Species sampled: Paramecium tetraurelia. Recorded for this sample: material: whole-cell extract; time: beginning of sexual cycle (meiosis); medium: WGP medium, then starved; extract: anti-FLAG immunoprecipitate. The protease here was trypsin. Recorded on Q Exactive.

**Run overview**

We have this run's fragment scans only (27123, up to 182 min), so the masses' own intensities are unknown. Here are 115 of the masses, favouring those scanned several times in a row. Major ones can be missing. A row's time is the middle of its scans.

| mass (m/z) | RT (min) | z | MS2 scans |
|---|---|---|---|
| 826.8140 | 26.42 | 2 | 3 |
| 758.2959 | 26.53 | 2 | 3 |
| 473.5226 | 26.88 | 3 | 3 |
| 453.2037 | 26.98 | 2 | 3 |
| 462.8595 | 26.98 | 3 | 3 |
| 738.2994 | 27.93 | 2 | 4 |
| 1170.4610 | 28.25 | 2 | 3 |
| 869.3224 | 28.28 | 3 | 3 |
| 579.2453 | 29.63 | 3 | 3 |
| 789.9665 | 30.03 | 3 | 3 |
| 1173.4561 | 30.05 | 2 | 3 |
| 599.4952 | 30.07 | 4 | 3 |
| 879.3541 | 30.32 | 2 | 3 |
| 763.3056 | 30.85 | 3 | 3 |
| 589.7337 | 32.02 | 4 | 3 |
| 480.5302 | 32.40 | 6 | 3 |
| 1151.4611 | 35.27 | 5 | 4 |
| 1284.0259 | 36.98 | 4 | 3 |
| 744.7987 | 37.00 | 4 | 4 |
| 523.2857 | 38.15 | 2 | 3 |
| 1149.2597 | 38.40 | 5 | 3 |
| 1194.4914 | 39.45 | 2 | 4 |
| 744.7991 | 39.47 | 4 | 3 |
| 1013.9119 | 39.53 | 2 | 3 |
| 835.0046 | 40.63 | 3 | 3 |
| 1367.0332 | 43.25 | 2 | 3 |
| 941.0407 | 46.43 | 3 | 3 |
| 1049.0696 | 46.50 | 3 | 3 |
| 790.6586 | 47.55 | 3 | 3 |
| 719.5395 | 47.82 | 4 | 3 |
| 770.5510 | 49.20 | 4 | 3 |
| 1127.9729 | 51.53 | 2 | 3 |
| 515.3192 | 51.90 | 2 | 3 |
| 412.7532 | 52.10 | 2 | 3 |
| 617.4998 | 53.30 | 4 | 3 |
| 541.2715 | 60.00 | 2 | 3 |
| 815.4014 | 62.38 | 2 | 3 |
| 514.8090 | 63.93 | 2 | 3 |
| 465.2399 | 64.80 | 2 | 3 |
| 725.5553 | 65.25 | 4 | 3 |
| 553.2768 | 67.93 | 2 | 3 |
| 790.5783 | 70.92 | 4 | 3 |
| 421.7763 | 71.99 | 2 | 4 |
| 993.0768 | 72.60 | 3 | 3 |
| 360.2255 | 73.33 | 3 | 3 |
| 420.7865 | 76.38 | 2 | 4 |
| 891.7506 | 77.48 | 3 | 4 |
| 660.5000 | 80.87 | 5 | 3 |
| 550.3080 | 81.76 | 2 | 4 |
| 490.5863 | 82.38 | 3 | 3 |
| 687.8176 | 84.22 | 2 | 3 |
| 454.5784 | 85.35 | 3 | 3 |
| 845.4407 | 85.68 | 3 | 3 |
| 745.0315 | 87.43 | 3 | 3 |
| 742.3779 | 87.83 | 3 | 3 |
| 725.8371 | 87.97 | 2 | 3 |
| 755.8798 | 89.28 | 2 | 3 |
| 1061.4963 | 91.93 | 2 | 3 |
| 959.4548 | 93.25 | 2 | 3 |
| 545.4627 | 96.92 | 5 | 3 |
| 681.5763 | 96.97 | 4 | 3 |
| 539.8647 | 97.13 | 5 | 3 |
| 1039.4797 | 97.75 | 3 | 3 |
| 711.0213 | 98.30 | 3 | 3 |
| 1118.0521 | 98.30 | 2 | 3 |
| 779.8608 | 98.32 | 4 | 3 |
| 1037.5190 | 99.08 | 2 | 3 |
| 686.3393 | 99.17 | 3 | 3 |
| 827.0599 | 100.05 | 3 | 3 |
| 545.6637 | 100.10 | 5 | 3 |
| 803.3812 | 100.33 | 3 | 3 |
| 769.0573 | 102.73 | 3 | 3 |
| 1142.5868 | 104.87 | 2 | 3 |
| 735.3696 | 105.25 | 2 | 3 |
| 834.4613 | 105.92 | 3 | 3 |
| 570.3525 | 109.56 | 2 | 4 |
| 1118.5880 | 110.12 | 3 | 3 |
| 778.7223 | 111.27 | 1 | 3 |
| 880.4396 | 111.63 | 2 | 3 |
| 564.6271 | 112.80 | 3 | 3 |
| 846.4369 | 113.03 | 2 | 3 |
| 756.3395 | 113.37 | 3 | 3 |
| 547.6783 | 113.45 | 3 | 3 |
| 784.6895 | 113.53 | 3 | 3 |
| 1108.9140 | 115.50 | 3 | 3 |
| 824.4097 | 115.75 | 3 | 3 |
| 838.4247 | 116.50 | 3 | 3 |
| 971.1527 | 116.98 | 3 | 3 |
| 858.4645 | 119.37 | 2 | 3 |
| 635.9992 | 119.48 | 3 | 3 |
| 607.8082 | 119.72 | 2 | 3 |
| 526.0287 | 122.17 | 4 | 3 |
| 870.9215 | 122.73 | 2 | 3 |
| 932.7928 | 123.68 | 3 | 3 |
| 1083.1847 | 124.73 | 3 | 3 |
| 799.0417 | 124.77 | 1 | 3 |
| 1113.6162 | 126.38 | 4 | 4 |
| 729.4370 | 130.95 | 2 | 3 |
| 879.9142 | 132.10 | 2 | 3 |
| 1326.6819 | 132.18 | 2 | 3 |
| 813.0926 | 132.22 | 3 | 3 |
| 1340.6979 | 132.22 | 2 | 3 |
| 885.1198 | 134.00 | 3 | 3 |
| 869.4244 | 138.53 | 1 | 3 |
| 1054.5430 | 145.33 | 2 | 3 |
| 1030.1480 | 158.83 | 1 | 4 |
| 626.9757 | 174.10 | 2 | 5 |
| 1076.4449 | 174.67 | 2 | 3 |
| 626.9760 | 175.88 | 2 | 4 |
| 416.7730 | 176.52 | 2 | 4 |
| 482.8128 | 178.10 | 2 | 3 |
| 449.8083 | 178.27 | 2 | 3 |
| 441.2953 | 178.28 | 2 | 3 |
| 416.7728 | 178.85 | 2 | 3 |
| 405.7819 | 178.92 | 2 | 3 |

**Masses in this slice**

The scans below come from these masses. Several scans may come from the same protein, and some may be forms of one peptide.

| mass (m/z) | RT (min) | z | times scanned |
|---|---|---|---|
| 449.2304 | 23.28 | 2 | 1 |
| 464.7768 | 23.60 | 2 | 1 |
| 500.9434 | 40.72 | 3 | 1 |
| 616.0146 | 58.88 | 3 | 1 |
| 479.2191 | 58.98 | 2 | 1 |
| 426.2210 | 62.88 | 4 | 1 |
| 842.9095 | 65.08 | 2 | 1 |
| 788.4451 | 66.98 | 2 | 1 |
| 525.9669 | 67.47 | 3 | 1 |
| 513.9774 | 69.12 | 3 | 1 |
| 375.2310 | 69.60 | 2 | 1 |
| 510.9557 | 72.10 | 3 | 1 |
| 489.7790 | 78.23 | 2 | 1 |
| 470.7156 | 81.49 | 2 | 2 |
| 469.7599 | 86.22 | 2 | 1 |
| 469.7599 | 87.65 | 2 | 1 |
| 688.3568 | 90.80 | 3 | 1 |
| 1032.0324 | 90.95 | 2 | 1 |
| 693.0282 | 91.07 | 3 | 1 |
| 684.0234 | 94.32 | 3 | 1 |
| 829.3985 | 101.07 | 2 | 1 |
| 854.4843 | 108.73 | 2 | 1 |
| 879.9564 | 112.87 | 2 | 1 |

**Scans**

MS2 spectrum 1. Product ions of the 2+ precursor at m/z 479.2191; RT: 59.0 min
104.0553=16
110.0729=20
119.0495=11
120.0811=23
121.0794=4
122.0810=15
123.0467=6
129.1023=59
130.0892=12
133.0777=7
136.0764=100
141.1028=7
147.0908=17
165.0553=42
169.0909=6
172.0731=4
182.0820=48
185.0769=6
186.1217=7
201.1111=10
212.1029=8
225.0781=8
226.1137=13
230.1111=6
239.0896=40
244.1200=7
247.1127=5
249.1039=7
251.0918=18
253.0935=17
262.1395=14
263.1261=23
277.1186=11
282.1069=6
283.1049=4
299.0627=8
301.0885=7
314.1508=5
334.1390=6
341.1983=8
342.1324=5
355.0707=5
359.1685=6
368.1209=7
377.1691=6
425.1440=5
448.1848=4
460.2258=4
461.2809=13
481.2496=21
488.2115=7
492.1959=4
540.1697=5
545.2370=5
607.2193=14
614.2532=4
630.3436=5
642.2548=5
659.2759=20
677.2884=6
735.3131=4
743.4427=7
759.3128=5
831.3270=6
Assigned peaks: 136.08 = imm(Y), 182.08 = y1, 120.08 = imm(F), 659.28 = b6-H2O, 212.10 = b2-H2O, 488.21 = b4-H2O, 230.11 = b2, 677.29 = b6, 359.17 = b3-H2O, 334.14 = FEG internal, 545.24 = b5-H2O, 448.18 = FEGN internal
Candidates:
  QTFEGNVY 0.85
Protein: 60S ribosomal protein L11 (GSPATT00032804001, A0BWN5)

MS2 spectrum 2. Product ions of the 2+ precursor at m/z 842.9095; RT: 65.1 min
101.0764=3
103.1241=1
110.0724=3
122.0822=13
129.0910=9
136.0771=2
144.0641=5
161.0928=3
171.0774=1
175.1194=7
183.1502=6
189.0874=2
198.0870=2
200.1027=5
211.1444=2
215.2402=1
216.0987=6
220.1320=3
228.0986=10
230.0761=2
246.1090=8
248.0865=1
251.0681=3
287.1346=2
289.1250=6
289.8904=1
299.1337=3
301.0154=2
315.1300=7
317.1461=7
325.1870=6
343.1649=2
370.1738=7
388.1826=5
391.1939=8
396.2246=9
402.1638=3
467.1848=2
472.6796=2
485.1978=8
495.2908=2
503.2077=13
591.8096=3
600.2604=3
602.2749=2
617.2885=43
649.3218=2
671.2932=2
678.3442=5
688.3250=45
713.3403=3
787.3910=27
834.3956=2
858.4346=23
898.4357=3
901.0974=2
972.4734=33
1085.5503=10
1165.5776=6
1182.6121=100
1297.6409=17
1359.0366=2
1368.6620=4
Assigned peaks: 1182.61 = y11, 688.33 = y6, 617.29 = y5, 972.47 = y9, 787.39 = y7, 858.43 = y8, 1297.64 = y12, 503.21 = b6, 1085.55 = y10, 228.10 = b3-H2O, 396.22 = PLNA internal, 391.19 = y3, 246.11 = b3, 485.20 = b6-H2O, 315.13 = GAAD internal, 175.12 = y1, 317.15 = b4, 370.17 = b5-H2O, 1165.58 = b13, 325.19 = PLN internal, 183.15 = PL-CO internal, 216.10 = SGA internal, 388.18 = b5, 200.10 = GAA internal, 1368.66 = y13, 591.81 = y11 2+, 898.44 = b10, 299.13 = b4-H2O, 713.34 = b8, 600.26 = b7, 161.09 = a2, 834.40 = precursor-NH3 2+, 287.13 = y2-NH3, 495.29 = PLNAV internal, 211.14 = PL internal, 198.09 = SGA-H2O internal, 671.29 = y6-NH3, 649.32 = y12 2+, 189.09 = b2, 171.08 = b2-H2O
Candidates:
  TSGAADPLNAVAPESER 0.99
Protein: H-type lectin domain-containing protein (GSPATT00006987001, A0CDA9)

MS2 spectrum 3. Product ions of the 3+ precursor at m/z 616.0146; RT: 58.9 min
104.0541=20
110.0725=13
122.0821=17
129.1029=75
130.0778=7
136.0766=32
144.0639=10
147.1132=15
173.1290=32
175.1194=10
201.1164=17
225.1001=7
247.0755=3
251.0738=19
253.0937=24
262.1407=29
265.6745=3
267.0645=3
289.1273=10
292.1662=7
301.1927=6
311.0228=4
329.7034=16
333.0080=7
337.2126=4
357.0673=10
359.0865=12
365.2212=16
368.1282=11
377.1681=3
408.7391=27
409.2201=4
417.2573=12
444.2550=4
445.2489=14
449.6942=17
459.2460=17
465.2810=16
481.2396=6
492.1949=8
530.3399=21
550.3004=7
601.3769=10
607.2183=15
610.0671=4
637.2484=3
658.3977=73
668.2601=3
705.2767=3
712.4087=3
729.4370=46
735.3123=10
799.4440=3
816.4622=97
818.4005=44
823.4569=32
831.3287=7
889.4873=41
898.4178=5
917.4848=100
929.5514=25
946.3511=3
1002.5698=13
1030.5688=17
Assigned peaks: 917.48 = b9, 816.46 = y8, 658.40 = y6, 729.44 = y7, 889.49 = a9, 136.08 = imm(Y), 823.46 = y16 2+, 173.13 = a2, 408.74 = y8 2+, 929.55 = y9, 530.34 = y4, 459.25 = b9 2+, 1030.57 = b10, 329.70 = y6 2+, 365.22 = y7 2+, 465.28 = y9 2+, 1002.57 = a10, 417.26 = y3, 601.38 = y5, 175.12 = y1, 550.30 = b11-H2O 2+, 301.19 = y5 2+, 444.26 = b4, 799.44 = y8-NH3, 265.67 = y4 2+, 712.41 = y7-NH3
Candidates:
  TVSRPYGGVLSAGALKNR 0.99
Protein: 60S ribosomal protein L34 (GSPATT00033870001, A0C0S7)

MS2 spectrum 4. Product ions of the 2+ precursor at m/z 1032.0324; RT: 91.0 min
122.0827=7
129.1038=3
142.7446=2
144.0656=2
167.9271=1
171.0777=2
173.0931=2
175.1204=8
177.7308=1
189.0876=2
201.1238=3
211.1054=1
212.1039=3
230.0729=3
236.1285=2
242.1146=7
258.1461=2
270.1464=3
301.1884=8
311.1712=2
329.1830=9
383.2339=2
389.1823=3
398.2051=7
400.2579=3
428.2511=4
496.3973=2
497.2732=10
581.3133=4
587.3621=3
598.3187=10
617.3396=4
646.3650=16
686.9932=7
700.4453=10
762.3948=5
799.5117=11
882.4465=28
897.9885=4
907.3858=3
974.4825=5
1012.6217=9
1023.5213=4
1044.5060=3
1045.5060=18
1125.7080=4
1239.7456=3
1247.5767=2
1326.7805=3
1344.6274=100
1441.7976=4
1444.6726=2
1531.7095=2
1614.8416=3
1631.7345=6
Assigned peaks: 799.51 = y7, 700.45 = y6, 1012.62 = y9, 175.12 = y1, 242.11 = b3-H2O, 1023.52 = precursor-NH3 2+, 1125.71 = y10, 1441.80 = y13, 1239.75 = y11, 587.36 = y5, 1326.78 = y12, 171.08 = b2-H2O, 189.09 = b2
Candidates:
  TSASTCADSNLNVVLNGLKR 0.99
Protein: a variant or close relative of 60S ribosomal protein L34 (GSPATT00033870001, A0C0S7)

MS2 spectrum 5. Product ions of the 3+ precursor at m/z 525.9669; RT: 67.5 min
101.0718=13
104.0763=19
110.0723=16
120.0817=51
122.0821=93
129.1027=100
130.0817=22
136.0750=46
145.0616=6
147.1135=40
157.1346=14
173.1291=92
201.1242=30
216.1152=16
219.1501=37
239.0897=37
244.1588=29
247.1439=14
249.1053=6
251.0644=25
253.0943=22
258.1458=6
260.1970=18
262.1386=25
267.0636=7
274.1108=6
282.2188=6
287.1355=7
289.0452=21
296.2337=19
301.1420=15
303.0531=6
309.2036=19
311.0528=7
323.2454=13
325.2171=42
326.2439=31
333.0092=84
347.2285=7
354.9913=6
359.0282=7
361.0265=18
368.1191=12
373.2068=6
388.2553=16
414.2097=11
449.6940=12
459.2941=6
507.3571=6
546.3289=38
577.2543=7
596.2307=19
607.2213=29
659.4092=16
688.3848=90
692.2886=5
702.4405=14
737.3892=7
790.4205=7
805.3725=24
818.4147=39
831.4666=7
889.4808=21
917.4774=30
Compared with scan 3, this peptide measures about 270.14 Da lighter. Recurring here: that scan's b9. Moved by the same mass: that scan's y3 to 147.11 (y1 here), y4 to 260.20 (y2 here), y6 to 388.26 (y4 here), y7 to 459.29 (y5 here), y8 to 546.33 (y6 here).
Assigned peaks: 129.10 = y1-H2O, 173.13 = a2, 688.38 = y14 2+, 136.08 = imm(Y), 147.11 = y1, 818.41 = b8, 546.33 = y6, 201.12 = b2, 917.48 = b9, 260.20 = y2, 659.41 = y7, 388.26 = y4, 790.42 = a8, 287.14 = SAGA internal, 459.29 = y5
Candidates:
  TVSRPYGGVLSAGALK 0.99
Protein: 60S ribosomal protein L34 (GSPATT00033870001, A0C0S7)

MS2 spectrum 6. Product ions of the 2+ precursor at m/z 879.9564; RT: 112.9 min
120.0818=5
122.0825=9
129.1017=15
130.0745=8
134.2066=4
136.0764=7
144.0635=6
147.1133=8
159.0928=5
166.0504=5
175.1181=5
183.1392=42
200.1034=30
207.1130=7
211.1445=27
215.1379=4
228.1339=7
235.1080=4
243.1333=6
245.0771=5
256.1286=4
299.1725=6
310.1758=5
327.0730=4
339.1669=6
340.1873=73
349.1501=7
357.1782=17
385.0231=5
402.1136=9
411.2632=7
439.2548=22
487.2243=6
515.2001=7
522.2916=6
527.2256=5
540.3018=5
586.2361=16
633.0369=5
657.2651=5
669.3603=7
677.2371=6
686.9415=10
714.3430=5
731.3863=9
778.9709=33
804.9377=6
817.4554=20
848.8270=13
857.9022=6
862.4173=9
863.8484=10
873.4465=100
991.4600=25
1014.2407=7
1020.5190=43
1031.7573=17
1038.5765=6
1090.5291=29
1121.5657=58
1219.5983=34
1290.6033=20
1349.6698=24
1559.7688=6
Assigned peaks: 873.45 = y7, 340.19 = PLE internal, 1121.57 = y9, 1020.52 = y8, 200.10 = b2, 1349.67 = y11, 439.25 = PLEV internal, 129.10 = y1-H2O, 147.11 = y1, 527.23 = PENW internal, 159.09 = imm(W), 120.08 = imm(F), 540.30 = PLEVT internal
Candidates:
  AQPLEVTFPENWSLK 0.90
Protein: H-type lectin domain-containing protein (GSPATT00006987001, A0CDA9)

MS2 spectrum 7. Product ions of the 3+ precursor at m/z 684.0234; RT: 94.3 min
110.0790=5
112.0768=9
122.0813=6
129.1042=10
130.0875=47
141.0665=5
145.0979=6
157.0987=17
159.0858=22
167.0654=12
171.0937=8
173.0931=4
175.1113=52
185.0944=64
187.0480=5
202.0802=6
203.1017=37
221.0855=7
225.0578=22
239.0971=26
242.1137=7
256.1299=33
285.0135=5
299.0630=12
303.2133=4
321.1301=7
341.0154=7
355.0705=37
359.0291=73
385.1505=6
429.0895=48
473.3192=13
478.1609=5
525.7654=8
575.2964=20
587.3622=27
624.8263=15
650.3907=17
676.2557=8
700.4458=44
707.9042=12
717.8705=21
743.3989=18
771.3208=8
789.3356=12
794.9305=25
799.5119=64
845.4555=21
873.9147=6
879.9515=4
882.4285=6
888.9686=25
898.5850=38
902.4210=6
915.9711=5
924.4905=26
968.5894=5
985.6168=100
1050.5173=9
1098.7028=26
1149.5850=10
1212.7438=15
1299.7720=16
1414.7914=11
Assigned peaks: 985.62 = y9, 185.09 = b2-H2O, 799.51 = y7, 700.45 = y6, 898.59 = y8, 203.10 = b2, 256.13 = b3-H2O, 587.36 = y5, 1098.70 = y10, 924.49 = y18 2+, 888.97 = y17 2+, 794.93 = y15 2+, 845.46 = y16 2+, 650.39 = y12 2+, 1299.77 = y12, 1212.74 = y11, 473.32 = y4, 707.90 = y13 2+, 1414.79 = y13, 145.10 = TA-CO internal, 202.08 = SN internal, 968.59 = y9-NH3, 915.97 = y18-NH3 2+, 173.09 = TA internal, 879.95 = y17-H2O 2+, 303.21 = y2
Candidates:
  TTASTCADSNLSVVLNGLKR 0.99
Protein: a variant or close relative of 60S ribosomal protein L34 (GSPATT00033870001, A0C0S7)

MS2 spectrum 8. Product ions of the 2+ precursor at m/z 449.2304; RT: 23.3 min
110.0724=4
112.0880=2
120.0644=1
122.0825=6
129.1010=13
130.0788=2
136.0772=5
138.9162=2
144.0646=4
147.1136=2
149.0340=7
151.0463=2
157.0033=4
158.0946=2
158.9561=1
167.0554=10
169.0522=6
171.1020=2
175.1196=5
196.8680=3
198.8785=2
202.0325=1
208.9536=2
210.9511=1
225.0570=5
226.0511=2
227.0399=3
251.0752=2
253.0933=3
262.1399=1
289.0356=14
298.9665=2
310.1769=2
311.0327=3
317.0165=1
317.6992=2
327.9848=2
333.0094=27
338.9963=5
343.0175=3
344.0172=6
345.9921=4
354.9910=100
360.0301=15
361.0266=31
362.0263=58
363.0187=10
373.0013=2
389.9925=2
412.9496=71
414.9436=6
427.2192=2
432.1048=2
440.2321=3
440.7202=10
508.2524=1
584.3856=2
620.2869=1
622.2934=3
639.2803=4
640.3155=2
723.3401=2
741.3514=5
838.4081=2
Assigned peaks: 440.72 = precursor-NH3 2+, 741.35 = y6, 136.08 = imm(Y), 175.12 = y1, 440.23 = precursor-H2O 2+, 622.29 = b5, 158.09 = y1-NH3, 112.09 = imm(R-NH3), 723.34 = b6, 508.25 = b4
Candidates:
  RTSYNTR 0.90
Protein: 60S ribosomal protein L34 (GSPATT00033870001, A0C0S7)

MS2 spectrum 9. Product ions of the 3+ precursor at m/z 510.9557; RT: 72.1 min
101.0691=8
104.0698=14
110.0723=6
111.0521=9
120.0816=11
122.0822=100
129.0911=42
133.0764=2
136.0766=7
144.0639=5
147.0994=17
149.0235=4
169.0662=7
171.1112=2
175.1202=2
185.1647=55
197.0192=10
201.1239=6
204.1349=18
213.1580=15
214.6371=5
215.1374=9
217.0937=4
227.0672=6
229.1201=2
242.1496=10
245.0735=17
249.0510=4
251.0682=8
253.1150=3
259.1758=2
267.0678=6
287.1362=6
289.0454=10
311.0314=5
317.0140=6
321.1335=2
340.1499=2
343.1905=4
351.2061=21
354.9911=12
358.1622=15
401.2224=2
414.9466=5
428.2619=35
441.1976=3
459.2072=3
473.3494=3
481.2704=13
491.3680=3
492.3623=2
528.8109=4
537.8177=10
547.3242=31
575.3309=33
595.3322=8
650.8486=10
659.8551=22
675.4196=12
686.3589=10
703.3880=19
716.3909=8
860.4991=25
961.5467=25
Assigned peaks: 185.16 = a2, 547.32 = y5, 860.50 = y8, 961.55 = y9, 659.86 = y12 2+, 351.21 = y3, 204.13 = y2, 213.16 = b2, 358.16 = LED internal, 481.27 = y9 2+, 675.42 = y6, 120.08 = imm(F), 650.85 = y12-H2O 2+, 537.82 = y10 2+, 595.33 = y11 2+, 716.39 = y13 2+, 287.14 = TGQ internal, 528.81 = y10-H2O 2+, 459.21 = EDLT internal, 340.15 = LED-H2O internal
Candidates:
  VLEDLTGQKPVFGK 0.99
Protein: 60S ribosomal protein L11 (GSPATT00032804001, A0BWN5)

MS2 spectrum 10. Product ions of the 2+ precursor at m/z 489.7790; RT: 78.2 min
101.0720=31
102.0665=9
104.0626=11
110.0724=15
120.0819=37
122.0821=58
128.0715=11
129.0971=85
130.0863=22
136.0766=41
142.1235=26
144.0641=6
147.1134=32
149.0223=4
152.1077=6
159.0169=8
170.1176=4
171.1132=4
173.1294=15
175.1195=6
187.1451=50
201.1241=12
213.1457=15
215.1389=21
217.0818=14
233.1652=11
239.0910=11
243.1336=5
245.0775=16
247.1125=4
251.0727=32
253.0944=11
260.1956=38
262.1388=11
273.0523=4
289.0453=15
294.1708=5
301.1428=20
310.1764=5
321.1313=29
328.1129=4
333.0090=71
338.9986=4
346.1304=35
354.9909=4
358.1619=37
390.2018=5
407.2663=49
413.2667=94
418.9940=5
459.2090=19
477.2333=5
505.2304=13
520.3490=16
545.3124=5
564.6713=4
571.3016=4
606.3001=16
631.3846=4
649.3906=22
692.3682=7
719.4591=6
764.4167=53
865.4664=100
Assigned peaks: 865.47 = y7, 764.42 = y6, 187.15 = a2, 407.27 = y3, 260.20 = y2, 358.16 = DEI internal, 120.08 = imm(F), 147.11 = y1, 130.09 = y1-NH3, 649.39 = y5, 215.14 = b2, 459.21 = b4, 520.35 = y4, 505.23 = DEIF internal, 390.20 = EIF internal, 631.38 = y5-H2O
Candidates:
  ITDEIFLK 0.99
Protein: H-type lectin domain-containing protein (GSPATT00006987001, A0CDA9)

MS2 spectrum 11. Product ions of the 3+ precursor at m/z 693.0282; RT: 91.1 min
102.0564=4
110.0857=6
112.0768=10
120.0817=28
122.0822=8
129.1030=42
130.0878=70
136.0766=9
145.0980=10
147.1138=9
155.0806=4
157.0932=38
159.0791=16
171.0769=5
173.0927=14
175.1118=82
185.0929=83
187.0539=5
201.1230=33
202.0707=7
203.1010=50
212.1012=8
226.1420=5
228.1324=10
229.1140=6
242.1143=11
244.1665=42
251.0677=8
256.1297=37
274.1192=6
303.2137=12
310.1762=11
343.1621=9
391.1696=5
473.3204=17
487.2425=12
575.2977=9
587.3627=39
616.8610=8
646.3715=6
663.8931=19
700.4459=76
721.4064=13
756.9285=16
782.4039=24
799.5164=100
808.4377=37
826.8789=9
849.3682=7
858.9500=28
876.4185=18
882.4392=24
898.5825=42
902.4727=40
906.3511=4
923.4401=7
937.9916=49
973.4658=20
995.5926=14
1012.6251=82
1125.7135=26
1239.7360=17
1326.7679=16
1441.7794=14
Assigned peaks: 799.52 = y7, 185.09 = b2-H2O, 1012.63 = y9, 700.45 = y6, 203.10 = b2, 937.99 = y18 2+, 898.58 = y8, 902.47 = y17 2+, 587.36 = y5, 256.13 = b3-H2O, 808.44 = y15 2+, 858.95 = y16 2+, 1125.71 = y10, 663.89 = y12 2+, 473.32 = y4, 1239.74 = y11, 756.93 = y14 2+, 1326.77 = y12, 173.09 = TA internal, 995.59 = y9-NH3, 721.41 = y13 2+, 303.21 = y2, 145.10 = TA-CO internal, 228.13 = NL internal, 343.16 = b4-H2O, 155.08 = TA-H2O internal
Candidates:
  TTASTCADSNLNVVLNGLKR 0.99
Protein: 60S ribosomal protein L34 (GSPATT00033870001, A0C0S7)

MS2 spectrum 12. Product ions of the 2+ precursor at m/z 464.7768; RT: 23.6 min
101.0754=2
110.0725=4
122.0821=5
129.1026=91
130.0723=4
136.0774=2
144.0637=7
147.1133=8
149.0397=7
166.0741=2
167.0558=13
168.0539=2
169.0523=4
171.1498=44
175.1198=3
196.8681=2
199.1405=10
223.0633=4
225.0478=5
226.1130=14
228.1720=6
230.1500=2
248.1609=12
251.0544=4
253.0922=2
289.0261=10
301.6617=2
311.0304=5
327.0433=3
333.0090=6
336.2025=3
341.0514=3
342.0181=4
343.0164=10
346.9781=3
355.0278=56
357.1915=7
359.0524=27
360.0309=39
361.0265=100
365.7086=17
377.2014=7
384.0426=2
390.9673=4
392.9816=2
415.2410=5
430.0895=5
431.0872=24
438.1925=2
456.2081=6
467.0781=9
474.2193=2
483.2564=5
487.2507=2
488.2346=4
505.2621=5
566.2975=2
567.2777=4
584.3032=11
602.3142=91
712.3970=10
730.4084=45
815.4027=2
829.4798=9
Assigned peaks: 129.10 = y1-H2O, 602.31 = y5, 730.41 = y6, 171.15 = a2, 365.71 = y6 2+, 248.16 = y2, 584.30 = y5-H2O, 199.14 = b2, 712.40 = y6-H2O, 829.48 = y7, 147.11 = y1, 357.19 = y6-NH3 2+, 377.20 = y3, 456.21 = PQET internal, 505.26 = y4, 415.24 = y7 2+, 483.26 = KPQE internal, 488.23 = y4-NH3, 487.25 = y4-H2O, 230.15 = y2-H2O, 301.66 = y5 2+
Candidates:
  VVKPQETK 0.99
Protein: 60S ribosomal protein L11 (GSPATT00032804001, A0BWN5)

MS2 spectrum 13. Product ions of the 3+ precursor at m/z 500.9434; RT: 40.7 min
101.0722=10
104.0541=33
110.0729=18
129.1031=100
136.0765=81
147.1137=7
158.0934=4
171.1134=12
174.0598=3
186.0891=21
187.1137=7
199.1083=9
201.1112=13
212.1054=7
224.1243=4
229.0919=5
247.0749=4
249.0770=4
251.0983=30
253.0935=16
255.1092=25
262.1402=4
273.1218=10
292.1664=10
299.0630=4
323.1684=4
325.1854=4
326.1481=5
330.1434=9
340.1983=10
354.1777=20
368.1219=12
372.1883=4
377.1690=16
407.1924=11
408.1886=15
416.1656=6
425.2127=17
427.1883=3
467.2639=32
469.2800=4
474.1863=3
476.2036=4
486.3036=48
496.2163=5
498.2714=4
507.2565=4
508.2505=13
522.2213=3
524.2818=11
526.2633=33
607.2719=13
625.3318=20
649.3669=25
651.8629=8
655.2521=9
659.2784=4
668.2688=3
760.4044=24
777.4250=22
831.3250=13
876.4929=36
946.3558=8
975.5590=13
Assigned peaks: 129.10 = y1-H2O, 136.08 = imm(Y), 486.30 = y4, 876.49 = y7, 526.26 = b6, 467.26 = y13 3+, 649.37 = y5, 760.40 = y6-NH3, 777.43 = y6, 625.33 = b7, 425.21 = PGGNV internal, 975.56 = y8, 508.25 = b6-H2O, 171.11 = a2, 524.28 = PGGNVV internal, 340.20 = PNK internal, 101.07 = imm(Q), 199.11 = b2, 651.86 = y12 2+, 147.11 = y1, 326.15 = PGGN internal, 229.09 = GGN internal, 469.28 = y4-NH3, 325.19 = y5 2+, 427.19 = b5
Candidates:
  TPGGNVVVQYPNKK 0.99
Protein: 60S ribosomal protein L34 (GSPATT00033870001, A0C0S7)

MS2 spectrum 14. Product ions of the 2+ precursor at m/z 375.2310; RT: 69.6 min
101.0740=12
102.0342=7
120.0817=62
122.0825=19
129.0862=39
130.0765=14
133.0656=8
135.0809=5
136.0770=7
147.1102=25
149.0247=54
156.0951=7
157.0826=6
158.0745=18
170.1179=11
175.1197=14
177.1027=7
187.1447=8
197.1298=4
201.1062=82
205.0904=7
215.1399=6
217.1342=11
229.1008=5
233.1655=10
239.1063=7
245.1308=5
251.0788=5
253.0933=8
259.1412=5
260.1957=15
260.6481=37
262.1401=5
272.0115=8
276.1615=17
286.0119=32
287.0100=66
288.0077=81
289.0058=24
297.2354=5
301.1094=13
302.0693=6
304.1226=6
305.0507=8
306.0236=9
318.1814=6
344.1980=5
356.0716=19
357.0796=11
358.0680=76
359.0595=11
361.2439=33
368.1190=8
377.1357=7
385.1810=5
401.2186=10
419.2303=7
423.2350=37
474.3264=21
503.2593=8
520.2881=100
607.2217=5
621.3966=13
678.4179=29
Assigned peaks: 120.08 = imm(F), 361.24 = y3, 678.42 = y6, 147.11 = y1, 474.33 = y4, 260.20 = y2, 621.40 = y5
Candidates:
  AGFITLK 0.99
Protein: Caltractin ICL1f (Icl1f, Q3SEK2)

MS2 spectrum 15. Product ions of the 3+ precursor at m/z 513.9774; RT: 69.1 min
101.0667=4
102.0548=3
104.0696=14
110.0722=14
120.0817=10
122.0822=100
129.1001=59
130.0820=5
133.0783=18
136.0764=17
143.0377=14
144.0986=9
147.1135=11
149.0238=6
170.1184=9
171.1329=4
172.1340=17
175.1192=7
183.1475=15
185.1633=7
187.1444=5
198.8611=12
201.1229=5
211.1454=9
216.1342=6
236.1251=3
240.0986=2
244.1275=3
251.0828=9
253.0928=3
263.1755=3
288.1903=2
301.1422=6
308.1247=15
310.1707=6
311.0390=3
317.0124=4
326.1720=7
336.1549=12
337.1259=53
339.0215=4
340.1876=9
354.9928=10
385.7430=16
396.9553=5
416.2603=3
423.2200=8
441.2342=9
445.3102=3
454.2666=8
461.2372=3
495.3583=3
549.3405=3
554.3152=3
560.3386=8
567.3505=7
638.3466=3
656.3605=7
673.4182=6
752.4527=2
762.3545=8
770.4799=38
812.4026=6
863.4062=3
Assigned peaks: 770.48 = y7, 385.74 = y7 2+, 147.11 = y1, 560.34 = y5, 656.36 = b6, 673.42 = y6, 216.13 = b2, 445.31 = y4, 638.35 = b6-H2O, 102.05 = imm(E), 752.45 = y7-H2O
Candidates:
  SKPLETIPLDKLGK as its M+1 isotope 0.90
Protein: Electron transfer flavoprotein subunit beta (GSPATT00009160001, A0CPQ1)

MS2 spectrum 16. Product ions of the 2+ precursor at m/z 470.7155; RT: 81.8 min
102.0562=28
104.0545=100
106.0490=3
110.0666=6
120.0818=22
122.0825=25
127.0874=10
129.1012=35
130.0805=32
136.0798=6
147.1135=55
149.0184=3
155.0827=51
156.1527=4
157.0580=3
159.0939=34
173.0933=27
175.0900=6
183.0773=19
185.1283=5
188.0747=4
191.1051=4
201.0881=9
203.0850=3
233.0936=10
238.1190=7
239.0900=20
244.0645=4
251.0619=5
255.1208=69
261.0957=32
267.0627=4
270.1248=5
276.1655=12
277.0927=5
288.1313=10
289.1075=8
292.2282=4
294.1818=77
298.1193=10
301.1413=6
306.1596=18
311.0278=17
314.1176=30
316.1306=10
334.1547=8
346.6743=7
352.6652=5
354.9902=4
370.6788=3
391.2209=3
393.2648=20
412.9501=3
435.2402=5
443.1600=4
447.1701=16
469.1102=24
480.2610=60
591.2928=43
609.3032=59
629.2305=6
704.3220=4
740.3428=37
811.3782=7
Assigned peaks: 104.05 = imm(M), 294.18 = y2, 480.26 = y3, 609.30 = y4, 147.11 = y1, 591.29 = y4-H2O, 740.34 = y5, 129.10 = y1-H2O, 159.09 = imm(W), 314.12 = b3-H2O, 102.06 = a1, 173.09 = a2, 120.08 = imm(F), 183.08 = b2-H2O, 306.16 = WF-CO internal, 447.17 = MEW internal, 316.13 = EW internal, 298.12 = EW-H2O internal, 201.09 = b2, 334.15 = WF internal, 811.38 = y6, 629.23 = b5-H2O, 175.09 = AM-CO internal, 443.16 = b4-H2O, 370.68 = y5 2+, 203.09 = AM internal
Candidates:
  EAMEWFK 0.99
Protein: 60S ribosomal protein L11 (GSPATT00032804001, A0BWN5)

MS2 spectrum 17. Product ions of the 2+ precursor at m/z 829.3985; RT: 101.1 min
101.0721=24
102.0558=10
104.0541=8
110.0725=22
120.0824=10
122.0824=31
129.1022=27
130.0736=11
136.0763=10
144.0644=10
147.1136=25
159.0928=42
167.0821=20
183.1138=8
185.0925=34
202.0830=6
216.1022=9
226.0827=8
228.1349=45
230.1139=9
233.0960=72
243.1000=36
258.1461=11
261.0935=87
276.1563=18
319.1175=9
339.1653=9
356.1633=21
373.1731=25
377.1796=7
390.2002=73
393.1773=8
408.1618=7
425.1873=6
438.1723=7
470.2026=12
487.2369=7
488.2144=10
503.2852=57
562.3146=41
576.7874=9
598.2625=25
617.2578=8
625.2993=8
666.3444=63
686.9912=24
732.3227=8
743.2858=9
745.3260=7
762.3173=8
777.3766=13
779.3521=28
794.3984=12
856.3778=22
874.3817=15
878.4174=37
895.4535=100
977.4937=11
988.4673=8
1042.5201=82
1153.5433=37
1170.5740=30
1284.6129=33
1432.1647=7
Assigned peaks: 895.45 = y7, 261.09 = b2, 1042.52 = y8, 390.20 = y3, 233.10 = a2, 666.34 = y5, 503.29 = y4, 228.13 = LN internal, 1153.54 = y9-NH3, 878.42 = y7-NH3, 1284.61 = y10, 1170.57 = y9, 129.10 = y1-H2O, 598.26 = b5-H2O, 147.11 = y1, 373.17 = y3-NH3, 101.07 = imm(Q), 356.16 = b3-H2O, 276.16 = y2, 777.38 = y6-NH3, 794.40 = y6, 470.20 = b4-H2O, 258.15 = y2-H2O, 102.06 = a1, 488.21 = b4, 136.08 = imm(Y), 120.08 = imm(F), 576.79 = y9-H2O 2+, 230.11 = TQ internal, 104.05 = imm(M), 393.18 = TQY internal, 745.33 = b6-H2O, 377.18 = QFT internal, 487.24 = MLNQ internal
Candidates:
  EMLNQFTQYLNEK 0.99
Protein: Translation initiation factor beta propellor-like domain-containing protein (GSPATT00007724001, A0CIH2)

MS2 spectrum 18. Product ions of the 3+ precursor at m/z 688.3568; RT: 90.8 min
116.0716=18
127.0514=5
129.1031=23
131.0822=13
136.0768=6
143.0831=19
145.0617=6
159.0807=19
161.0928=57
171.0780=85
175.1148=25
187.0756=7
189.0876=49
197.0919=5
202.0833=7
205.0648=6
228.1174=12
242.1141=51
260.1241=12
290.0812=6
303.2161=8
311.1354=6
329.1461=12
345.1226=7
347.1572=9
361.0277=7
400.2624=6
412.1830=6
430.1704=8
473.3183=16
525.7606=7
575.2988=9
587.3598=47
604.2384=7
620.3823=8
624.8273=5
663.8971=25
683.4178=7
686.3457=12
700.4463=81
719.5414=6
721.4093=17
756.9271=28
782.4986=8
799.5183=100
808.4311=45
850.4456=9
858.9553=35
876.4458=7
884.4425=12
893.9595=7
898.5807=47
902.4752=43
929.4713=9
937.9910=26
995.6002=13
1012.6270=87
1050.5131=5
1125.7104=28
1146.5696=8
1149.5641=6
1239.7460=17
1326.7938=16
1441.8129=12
Same neutral mass as scan 4, at another charge and at about the same time. Recurring here: that scan's y5, y6, y7, y9, y10, y11, y12 and y13.
Assigned peaks: 799.52 = y7, 1012.63 = y9, 171.08 = b2-H2O, 700.45 = y6, 161.09 = a2, 242.11 = b3-H2O, 189.09 = b2, 898.58 = y8, 587.36 = y5, 808.43 = y15 2+, 902.48 = y17 2+, 858.96 = y16 2+, 756.93 = y14 2+, 1125.71 = y10, 937.99 = y18 2+, 663.90 = y12 2+, 721.41 = y13 2+, 1239.75 = y11, 1326.79 = y12, 473.32 = y4, 995.60 = y9-NH3, 260.12 = b3, 1441.81 = y13, 329.15 = b4-H2O, 850.45 = y16-NH3 2+, 929.47 = y18-NH3 2+, 347.16 = b4, 303.22 = y2, 782.50 = y7-NH3, 620.38 = y11 2+, 202.08 = SN internal, 893.96 = y17-NH3 2+, 683.42 = y6-NH3, 604.24 = b7-H2O, 400.26 = y7 2+, 205.06 = TC internal, 290.08 = CAD internal
Candidates:
  TSASTCADSNLNVVLNGLKR 0.99
Protein: a variant or close relative of 60S ribosomal protein L34 (GSPATT00033870001, A0C0S7)

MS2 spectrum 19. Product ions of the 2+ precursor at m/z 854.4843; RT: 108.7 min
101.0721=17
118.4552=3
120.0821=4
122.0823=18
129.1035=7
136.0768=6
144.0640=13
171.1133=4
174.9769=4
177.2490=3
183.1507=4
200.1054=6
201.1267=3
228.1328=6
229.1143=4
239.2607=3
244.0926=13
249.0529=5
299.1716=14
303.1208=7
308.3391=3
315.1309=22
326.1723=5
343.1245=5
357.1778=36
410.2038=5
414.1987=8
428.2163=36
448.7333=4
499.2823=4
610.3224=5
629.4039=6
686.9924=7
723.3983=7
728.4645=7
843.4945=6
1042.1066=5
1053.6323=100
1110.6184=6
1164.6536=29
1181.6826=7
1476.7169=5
Assigned peaks: 1053.63 = y10, 357.18 = b3, 428.22 = b4, 1164.65 = y11-NH3, 315.13 = DQA internal, 101.07 = imm(Q), 299.17 = QAV internal, 244.09 = DQ internal, 414.20 = DQAV internal, 728.46 = y7, 1181.68 = y11, 129.10 = y1-H2O, 843.49 = y8, 228.13 = VQ internal, 200.11 = QA internal, 629.40 = y6, 326.17 = PLD internal, 610.32 = PLDVAN internal, 410.20 = b4-H2O, 171.11 = AV internal, 229.11 = b2, 201.13 = a2
Candidates:
  IDQAVQPLDVANILAK 0.99
Protein: Electron transfer flavoprotein subunit beta (GSPATT00009160001, A0CPQ1)

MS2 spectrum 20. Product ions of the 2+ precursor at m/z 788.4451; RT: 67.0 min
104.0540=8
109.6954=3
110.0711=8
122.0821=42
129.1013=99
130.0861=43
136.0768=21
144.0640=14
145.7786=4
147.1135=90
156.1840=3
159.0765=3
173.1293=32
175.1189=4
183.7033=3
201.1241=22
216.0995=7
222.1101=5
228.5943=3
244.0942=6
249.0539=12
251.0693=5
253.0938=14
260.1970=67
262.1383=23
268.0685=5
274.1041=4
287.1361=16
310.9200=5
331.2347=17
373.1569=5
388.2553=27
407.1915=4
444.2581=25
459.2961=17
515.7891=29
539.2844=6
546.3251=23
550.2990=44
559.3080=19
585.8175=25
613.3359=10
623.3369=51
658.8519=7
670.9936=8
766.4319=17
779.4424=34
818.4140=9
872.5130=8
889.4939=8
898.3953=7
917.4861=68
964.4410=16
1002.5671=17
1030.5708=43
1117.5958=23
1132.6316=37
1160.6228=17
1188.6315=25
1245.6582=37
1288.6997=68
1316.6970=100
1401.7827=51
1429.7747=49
Same neutral mass as scan 5, in a different charge state and at about the same time. The peaks in common include that scan's b2, b8, b9, y1, y2, y4, y5 and y6.
Assigned peaks: 1316.70 = b14, 129.10 = y1-H2O, 147.11 = y1, 917.49 = b9, 1288.70 = a14, 260.20 = y2, 1401.78 = a15, 623.34 = b13 2+, 1429.77 = b15, 550.30 = b11-H2O 2+, 1030.57 = b10, 130.09 = y1-NH3, 1245.66 = b13, 1132.63 = y12, 779.44 = precursor-H2O 2+, 173.13 = a2, 515.79 = b10 2+, 388.26 = y4, 1188.63 = b12, 585.82 = b12-H2O 2+, 444.26 = b4, 1117.60 = b11, 546.33 = y6, 201.12 = b2, 136.08 = imm(Y), 559.31 = b11 2+, 459.30 = y5, 1002.57 = a10, 331.23 = y3, 287.14 = SAGA internal, 818.41 = b8, 872.51 = y10, 889.49 = a9, 658.85 = b14 2+, 216.10 = SAG internal, 159.08 = SA internal
Candidates:
  TVSRPYGGVLSAGALK 0.99
Protein: 60S ribosomal protein L34 (GSPATT00033870001, A0C0S7)

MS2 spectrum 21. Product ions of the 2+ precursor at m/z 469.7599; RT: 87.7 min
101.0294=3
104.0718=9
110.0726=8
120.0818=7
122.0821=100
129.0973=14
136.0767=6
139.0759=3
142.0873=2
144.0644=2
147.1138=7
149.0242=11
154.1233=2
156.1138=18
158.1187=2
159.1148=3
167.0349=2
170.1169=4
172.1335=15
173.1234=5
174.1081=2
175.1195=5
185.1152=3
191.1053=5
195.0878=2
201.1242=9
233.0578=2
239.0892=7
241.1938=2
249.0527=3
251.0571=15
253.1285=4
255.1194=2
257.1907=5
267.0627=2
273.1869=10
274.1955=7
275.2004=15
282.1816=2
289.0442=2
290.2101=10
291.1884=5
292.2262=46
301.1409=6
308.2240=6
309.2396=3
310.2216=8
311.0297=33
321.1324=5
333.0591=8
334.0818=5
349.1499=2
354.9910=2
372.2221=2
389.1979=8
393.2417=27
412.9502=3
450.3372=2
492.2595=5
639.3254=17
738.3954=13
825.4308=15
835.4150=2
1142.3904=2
Assigned peaks: 639.33 = y5, 825.43 = y7, 738.40 = y6, 201.12 = b2, 120.08 = imm(F), 492.26 = y4, 175.12 = y1, 372.22 = y3-NH3, 282.18 = b3-H2O
Candidates:
  ISVFCTIR 0.90
Protein: 60S ribosomal protein L11 (GSPATT00032804001, A0BWN5)

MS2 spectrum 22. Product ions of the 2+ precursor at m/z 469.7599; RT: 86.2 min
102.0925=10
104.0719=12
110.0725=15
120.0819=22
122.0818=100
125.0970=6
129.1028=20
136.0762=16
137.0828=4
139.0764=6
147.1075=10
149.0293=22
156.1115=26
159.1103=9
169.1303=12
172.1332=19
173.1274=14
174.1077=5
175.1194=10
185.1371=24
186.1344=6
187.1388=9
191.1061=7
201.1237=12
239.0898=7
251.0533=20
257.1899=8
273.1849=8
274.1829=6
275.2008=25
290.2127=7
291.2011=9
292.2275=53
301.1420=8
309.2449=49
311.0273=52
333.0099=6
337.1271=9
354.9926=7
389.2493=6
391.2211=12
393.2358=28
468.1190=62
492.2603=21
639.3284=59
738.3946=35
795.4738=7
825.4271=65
The same precursor as scan 21. The peaks in common include scan 21's b2, y1, y4, y5, y6 and y7.
Assigned peaks: 825.43 = y7, 639.33 = y5, 738.39 = y6, 120.08 = imm(F), 492.26 = y4, 173.13 = a2, 201.12 = b2, 175.12 = y1, 389.25 = y3
Candidates:
  ISVFCTIR 0.99
Protein: 60S ribosomal protein L11 (GSPATT00032804001, A0BWN5)

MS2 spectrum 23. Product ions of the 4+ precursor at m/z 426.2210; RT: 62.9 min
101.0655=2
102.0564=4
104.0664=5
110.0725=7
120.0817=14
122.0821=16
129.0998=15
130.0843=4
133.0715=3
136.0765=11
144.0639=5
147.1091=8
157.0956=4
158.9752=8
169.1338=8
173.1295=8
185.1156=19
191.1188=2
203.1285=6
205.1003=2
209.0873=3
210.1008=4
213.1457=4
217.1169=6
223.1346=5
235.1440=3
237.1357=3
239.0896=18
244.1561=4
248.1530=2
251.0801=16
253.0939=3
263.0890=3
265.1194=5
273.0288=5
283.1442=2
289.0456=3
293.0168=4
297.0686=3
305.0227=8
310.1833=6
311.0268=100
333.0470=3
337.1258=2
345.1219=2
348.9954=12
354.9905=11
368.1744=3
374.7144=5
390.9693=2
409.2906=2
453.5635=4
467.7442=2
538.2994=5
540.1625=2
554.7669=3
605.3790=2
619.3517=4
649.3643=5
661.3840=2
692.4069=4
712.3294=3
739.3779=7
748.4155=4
Assigned peaks: 110.07 = imm(H), 374.71 = y7 2+, 748.42 = y7, 453.56 = y13 3+, 130.08 = y1-NH3, 554.77 = y11 2+, 661.38 = y6, 467.74 = y9 2+
Candidates:
  LMVHICAGESGDKLTK 0.90
Protein: 60S ribosomal protein L11 (GSPATT00032804001, A0BWN5)

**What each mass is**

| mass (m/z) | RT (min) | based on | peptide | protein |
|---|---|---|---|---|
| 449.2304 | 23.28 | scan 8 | RTSYNTR | 60S ribosomal protein L34 (A0C0S7) |
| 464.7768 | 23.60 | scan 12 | VVKPQETK | 60S ribosomal protein L11 (A0BWN5) |
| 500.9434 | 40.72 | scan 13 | TPGGNVVVQYPNKK | 60S ribosomal protein L34 (A0C0S7) |
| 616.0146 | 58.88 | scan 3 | TVSRPYGGVLSAGALKNR | 60S ribosomal protein L34 (A0C0S7) |
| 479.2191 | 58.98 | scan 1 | QTFEGNVY | 60S ribosomal protein L11 (A0BWN5) |
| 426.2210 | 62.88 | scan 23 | LMVHICAGESGDKLTK | 60S ribosomal protein L11 (A0BWN5) |
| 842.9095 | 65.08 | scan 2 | TSGAADPLNAVAPESER | H-type lectin domain-containing protein (A0CDA9) |
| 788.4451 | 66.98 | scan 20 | TVSRPYGGVLSAGALK | 60S ribosomal protein L34 (A0C0S7) |
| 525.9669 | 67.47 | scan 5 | TVSRPYGGVLSAGALK | 60S ribosomal protein L34 (A0C0S7) |
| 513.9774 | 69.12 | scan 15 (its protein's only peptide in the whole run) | SKPLETIPLDKLGK as its M+1 isotope | Electron transfer flavoprotein subunit beta (A0CPQ1) (rests on one peptide) |
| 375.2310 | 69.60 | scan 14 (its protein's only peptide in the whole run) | AGFITLK | Icl1f (rests on one peptide) |
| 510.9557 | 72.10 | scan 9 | VLEDLTGQKPVFGK | 60S ribosomal protein L11 (A0BWN5) |
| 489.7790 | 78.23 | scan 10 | ITDEIFLK | H-type lectin domain-containing protein (A0CDA9) |
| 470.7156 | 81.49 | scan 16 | EAMEWFK | 60S ribosomal protein L11 (A0BWN5) |
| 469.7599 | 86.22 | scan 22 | ISVFCTIR | 60S ribosomal protein L11 (A0BWN5) |
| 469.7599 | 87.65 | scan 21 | ISVFCTIR | 60S ribosomal protein L11 (A0BWN5) |
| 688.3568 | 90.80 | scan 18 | TSASTCADSNLNVVLNGLKR | a variant or close relative of 60S ribosomal protein L34 (A0C0S7) |
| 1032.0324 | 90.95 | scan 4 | TSASTCADSNLNVVLNGLKR | a variant or close relative of 60S ribosomal protein L34 (A0C0S7) |
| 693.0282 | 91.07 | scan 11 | TTASTCADSNLNVVLNGLKR | 60S ribosomal protein L34 (A0C0S7) |
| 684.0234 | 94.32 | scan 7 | TTASTCADSNLSVVLNGLKR | a variant or close relative of 60S ribosomal protein L34 (A0C0S7) |
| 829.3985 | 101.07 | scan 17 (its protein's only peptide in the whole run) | EMLNQFTQYLNEK | Translation initiation factor beta propellor-like domain-containing protein (A0CIH2) (rests on one peptide) |
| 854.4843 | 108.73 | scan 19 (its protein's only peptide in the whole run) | IDQAVQPLDVANILAK | Electron transfer flavoprotein subunit beta (A0CPQ1) (rests on one peptide) |
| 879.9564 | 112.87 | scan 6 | AQPLEVTFPENWSLK | H-type lectin domain-containing protein (A0CDA9) |

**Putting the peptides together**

- Scans 1, 9, 12, 16, 21, 22 and 23: 6 peptides of 60S ribosomal protein L11 (GSPATT00032804001, A0BWN5). These scans cover residues 30-37, 49-64, 68-81, 97-104 and 190-204 of its 204 residues.
- Scans 2, 6 and 10: 3 peptides of H-type lectin domain-containing protein (GSPATT00006987001, A0CDA9). These scans cover residues 144-158, 227-243 and 251-258 of its 415 residues.
- Scans 3, 4, 5, 7, 8, 11, 13, 18 and 20: 7 peptides of 60S ribosomal protein L34 (GSPATT00033870001, A0C0S7) or of its close relatives.
- Scans 15 and 19: 2 peptides of Electron transfer flavoprotein subunit beta (GSPATT00009160001, A0CPQ1). These scans cover residues 90-105 and 198-211 of its 250 residues.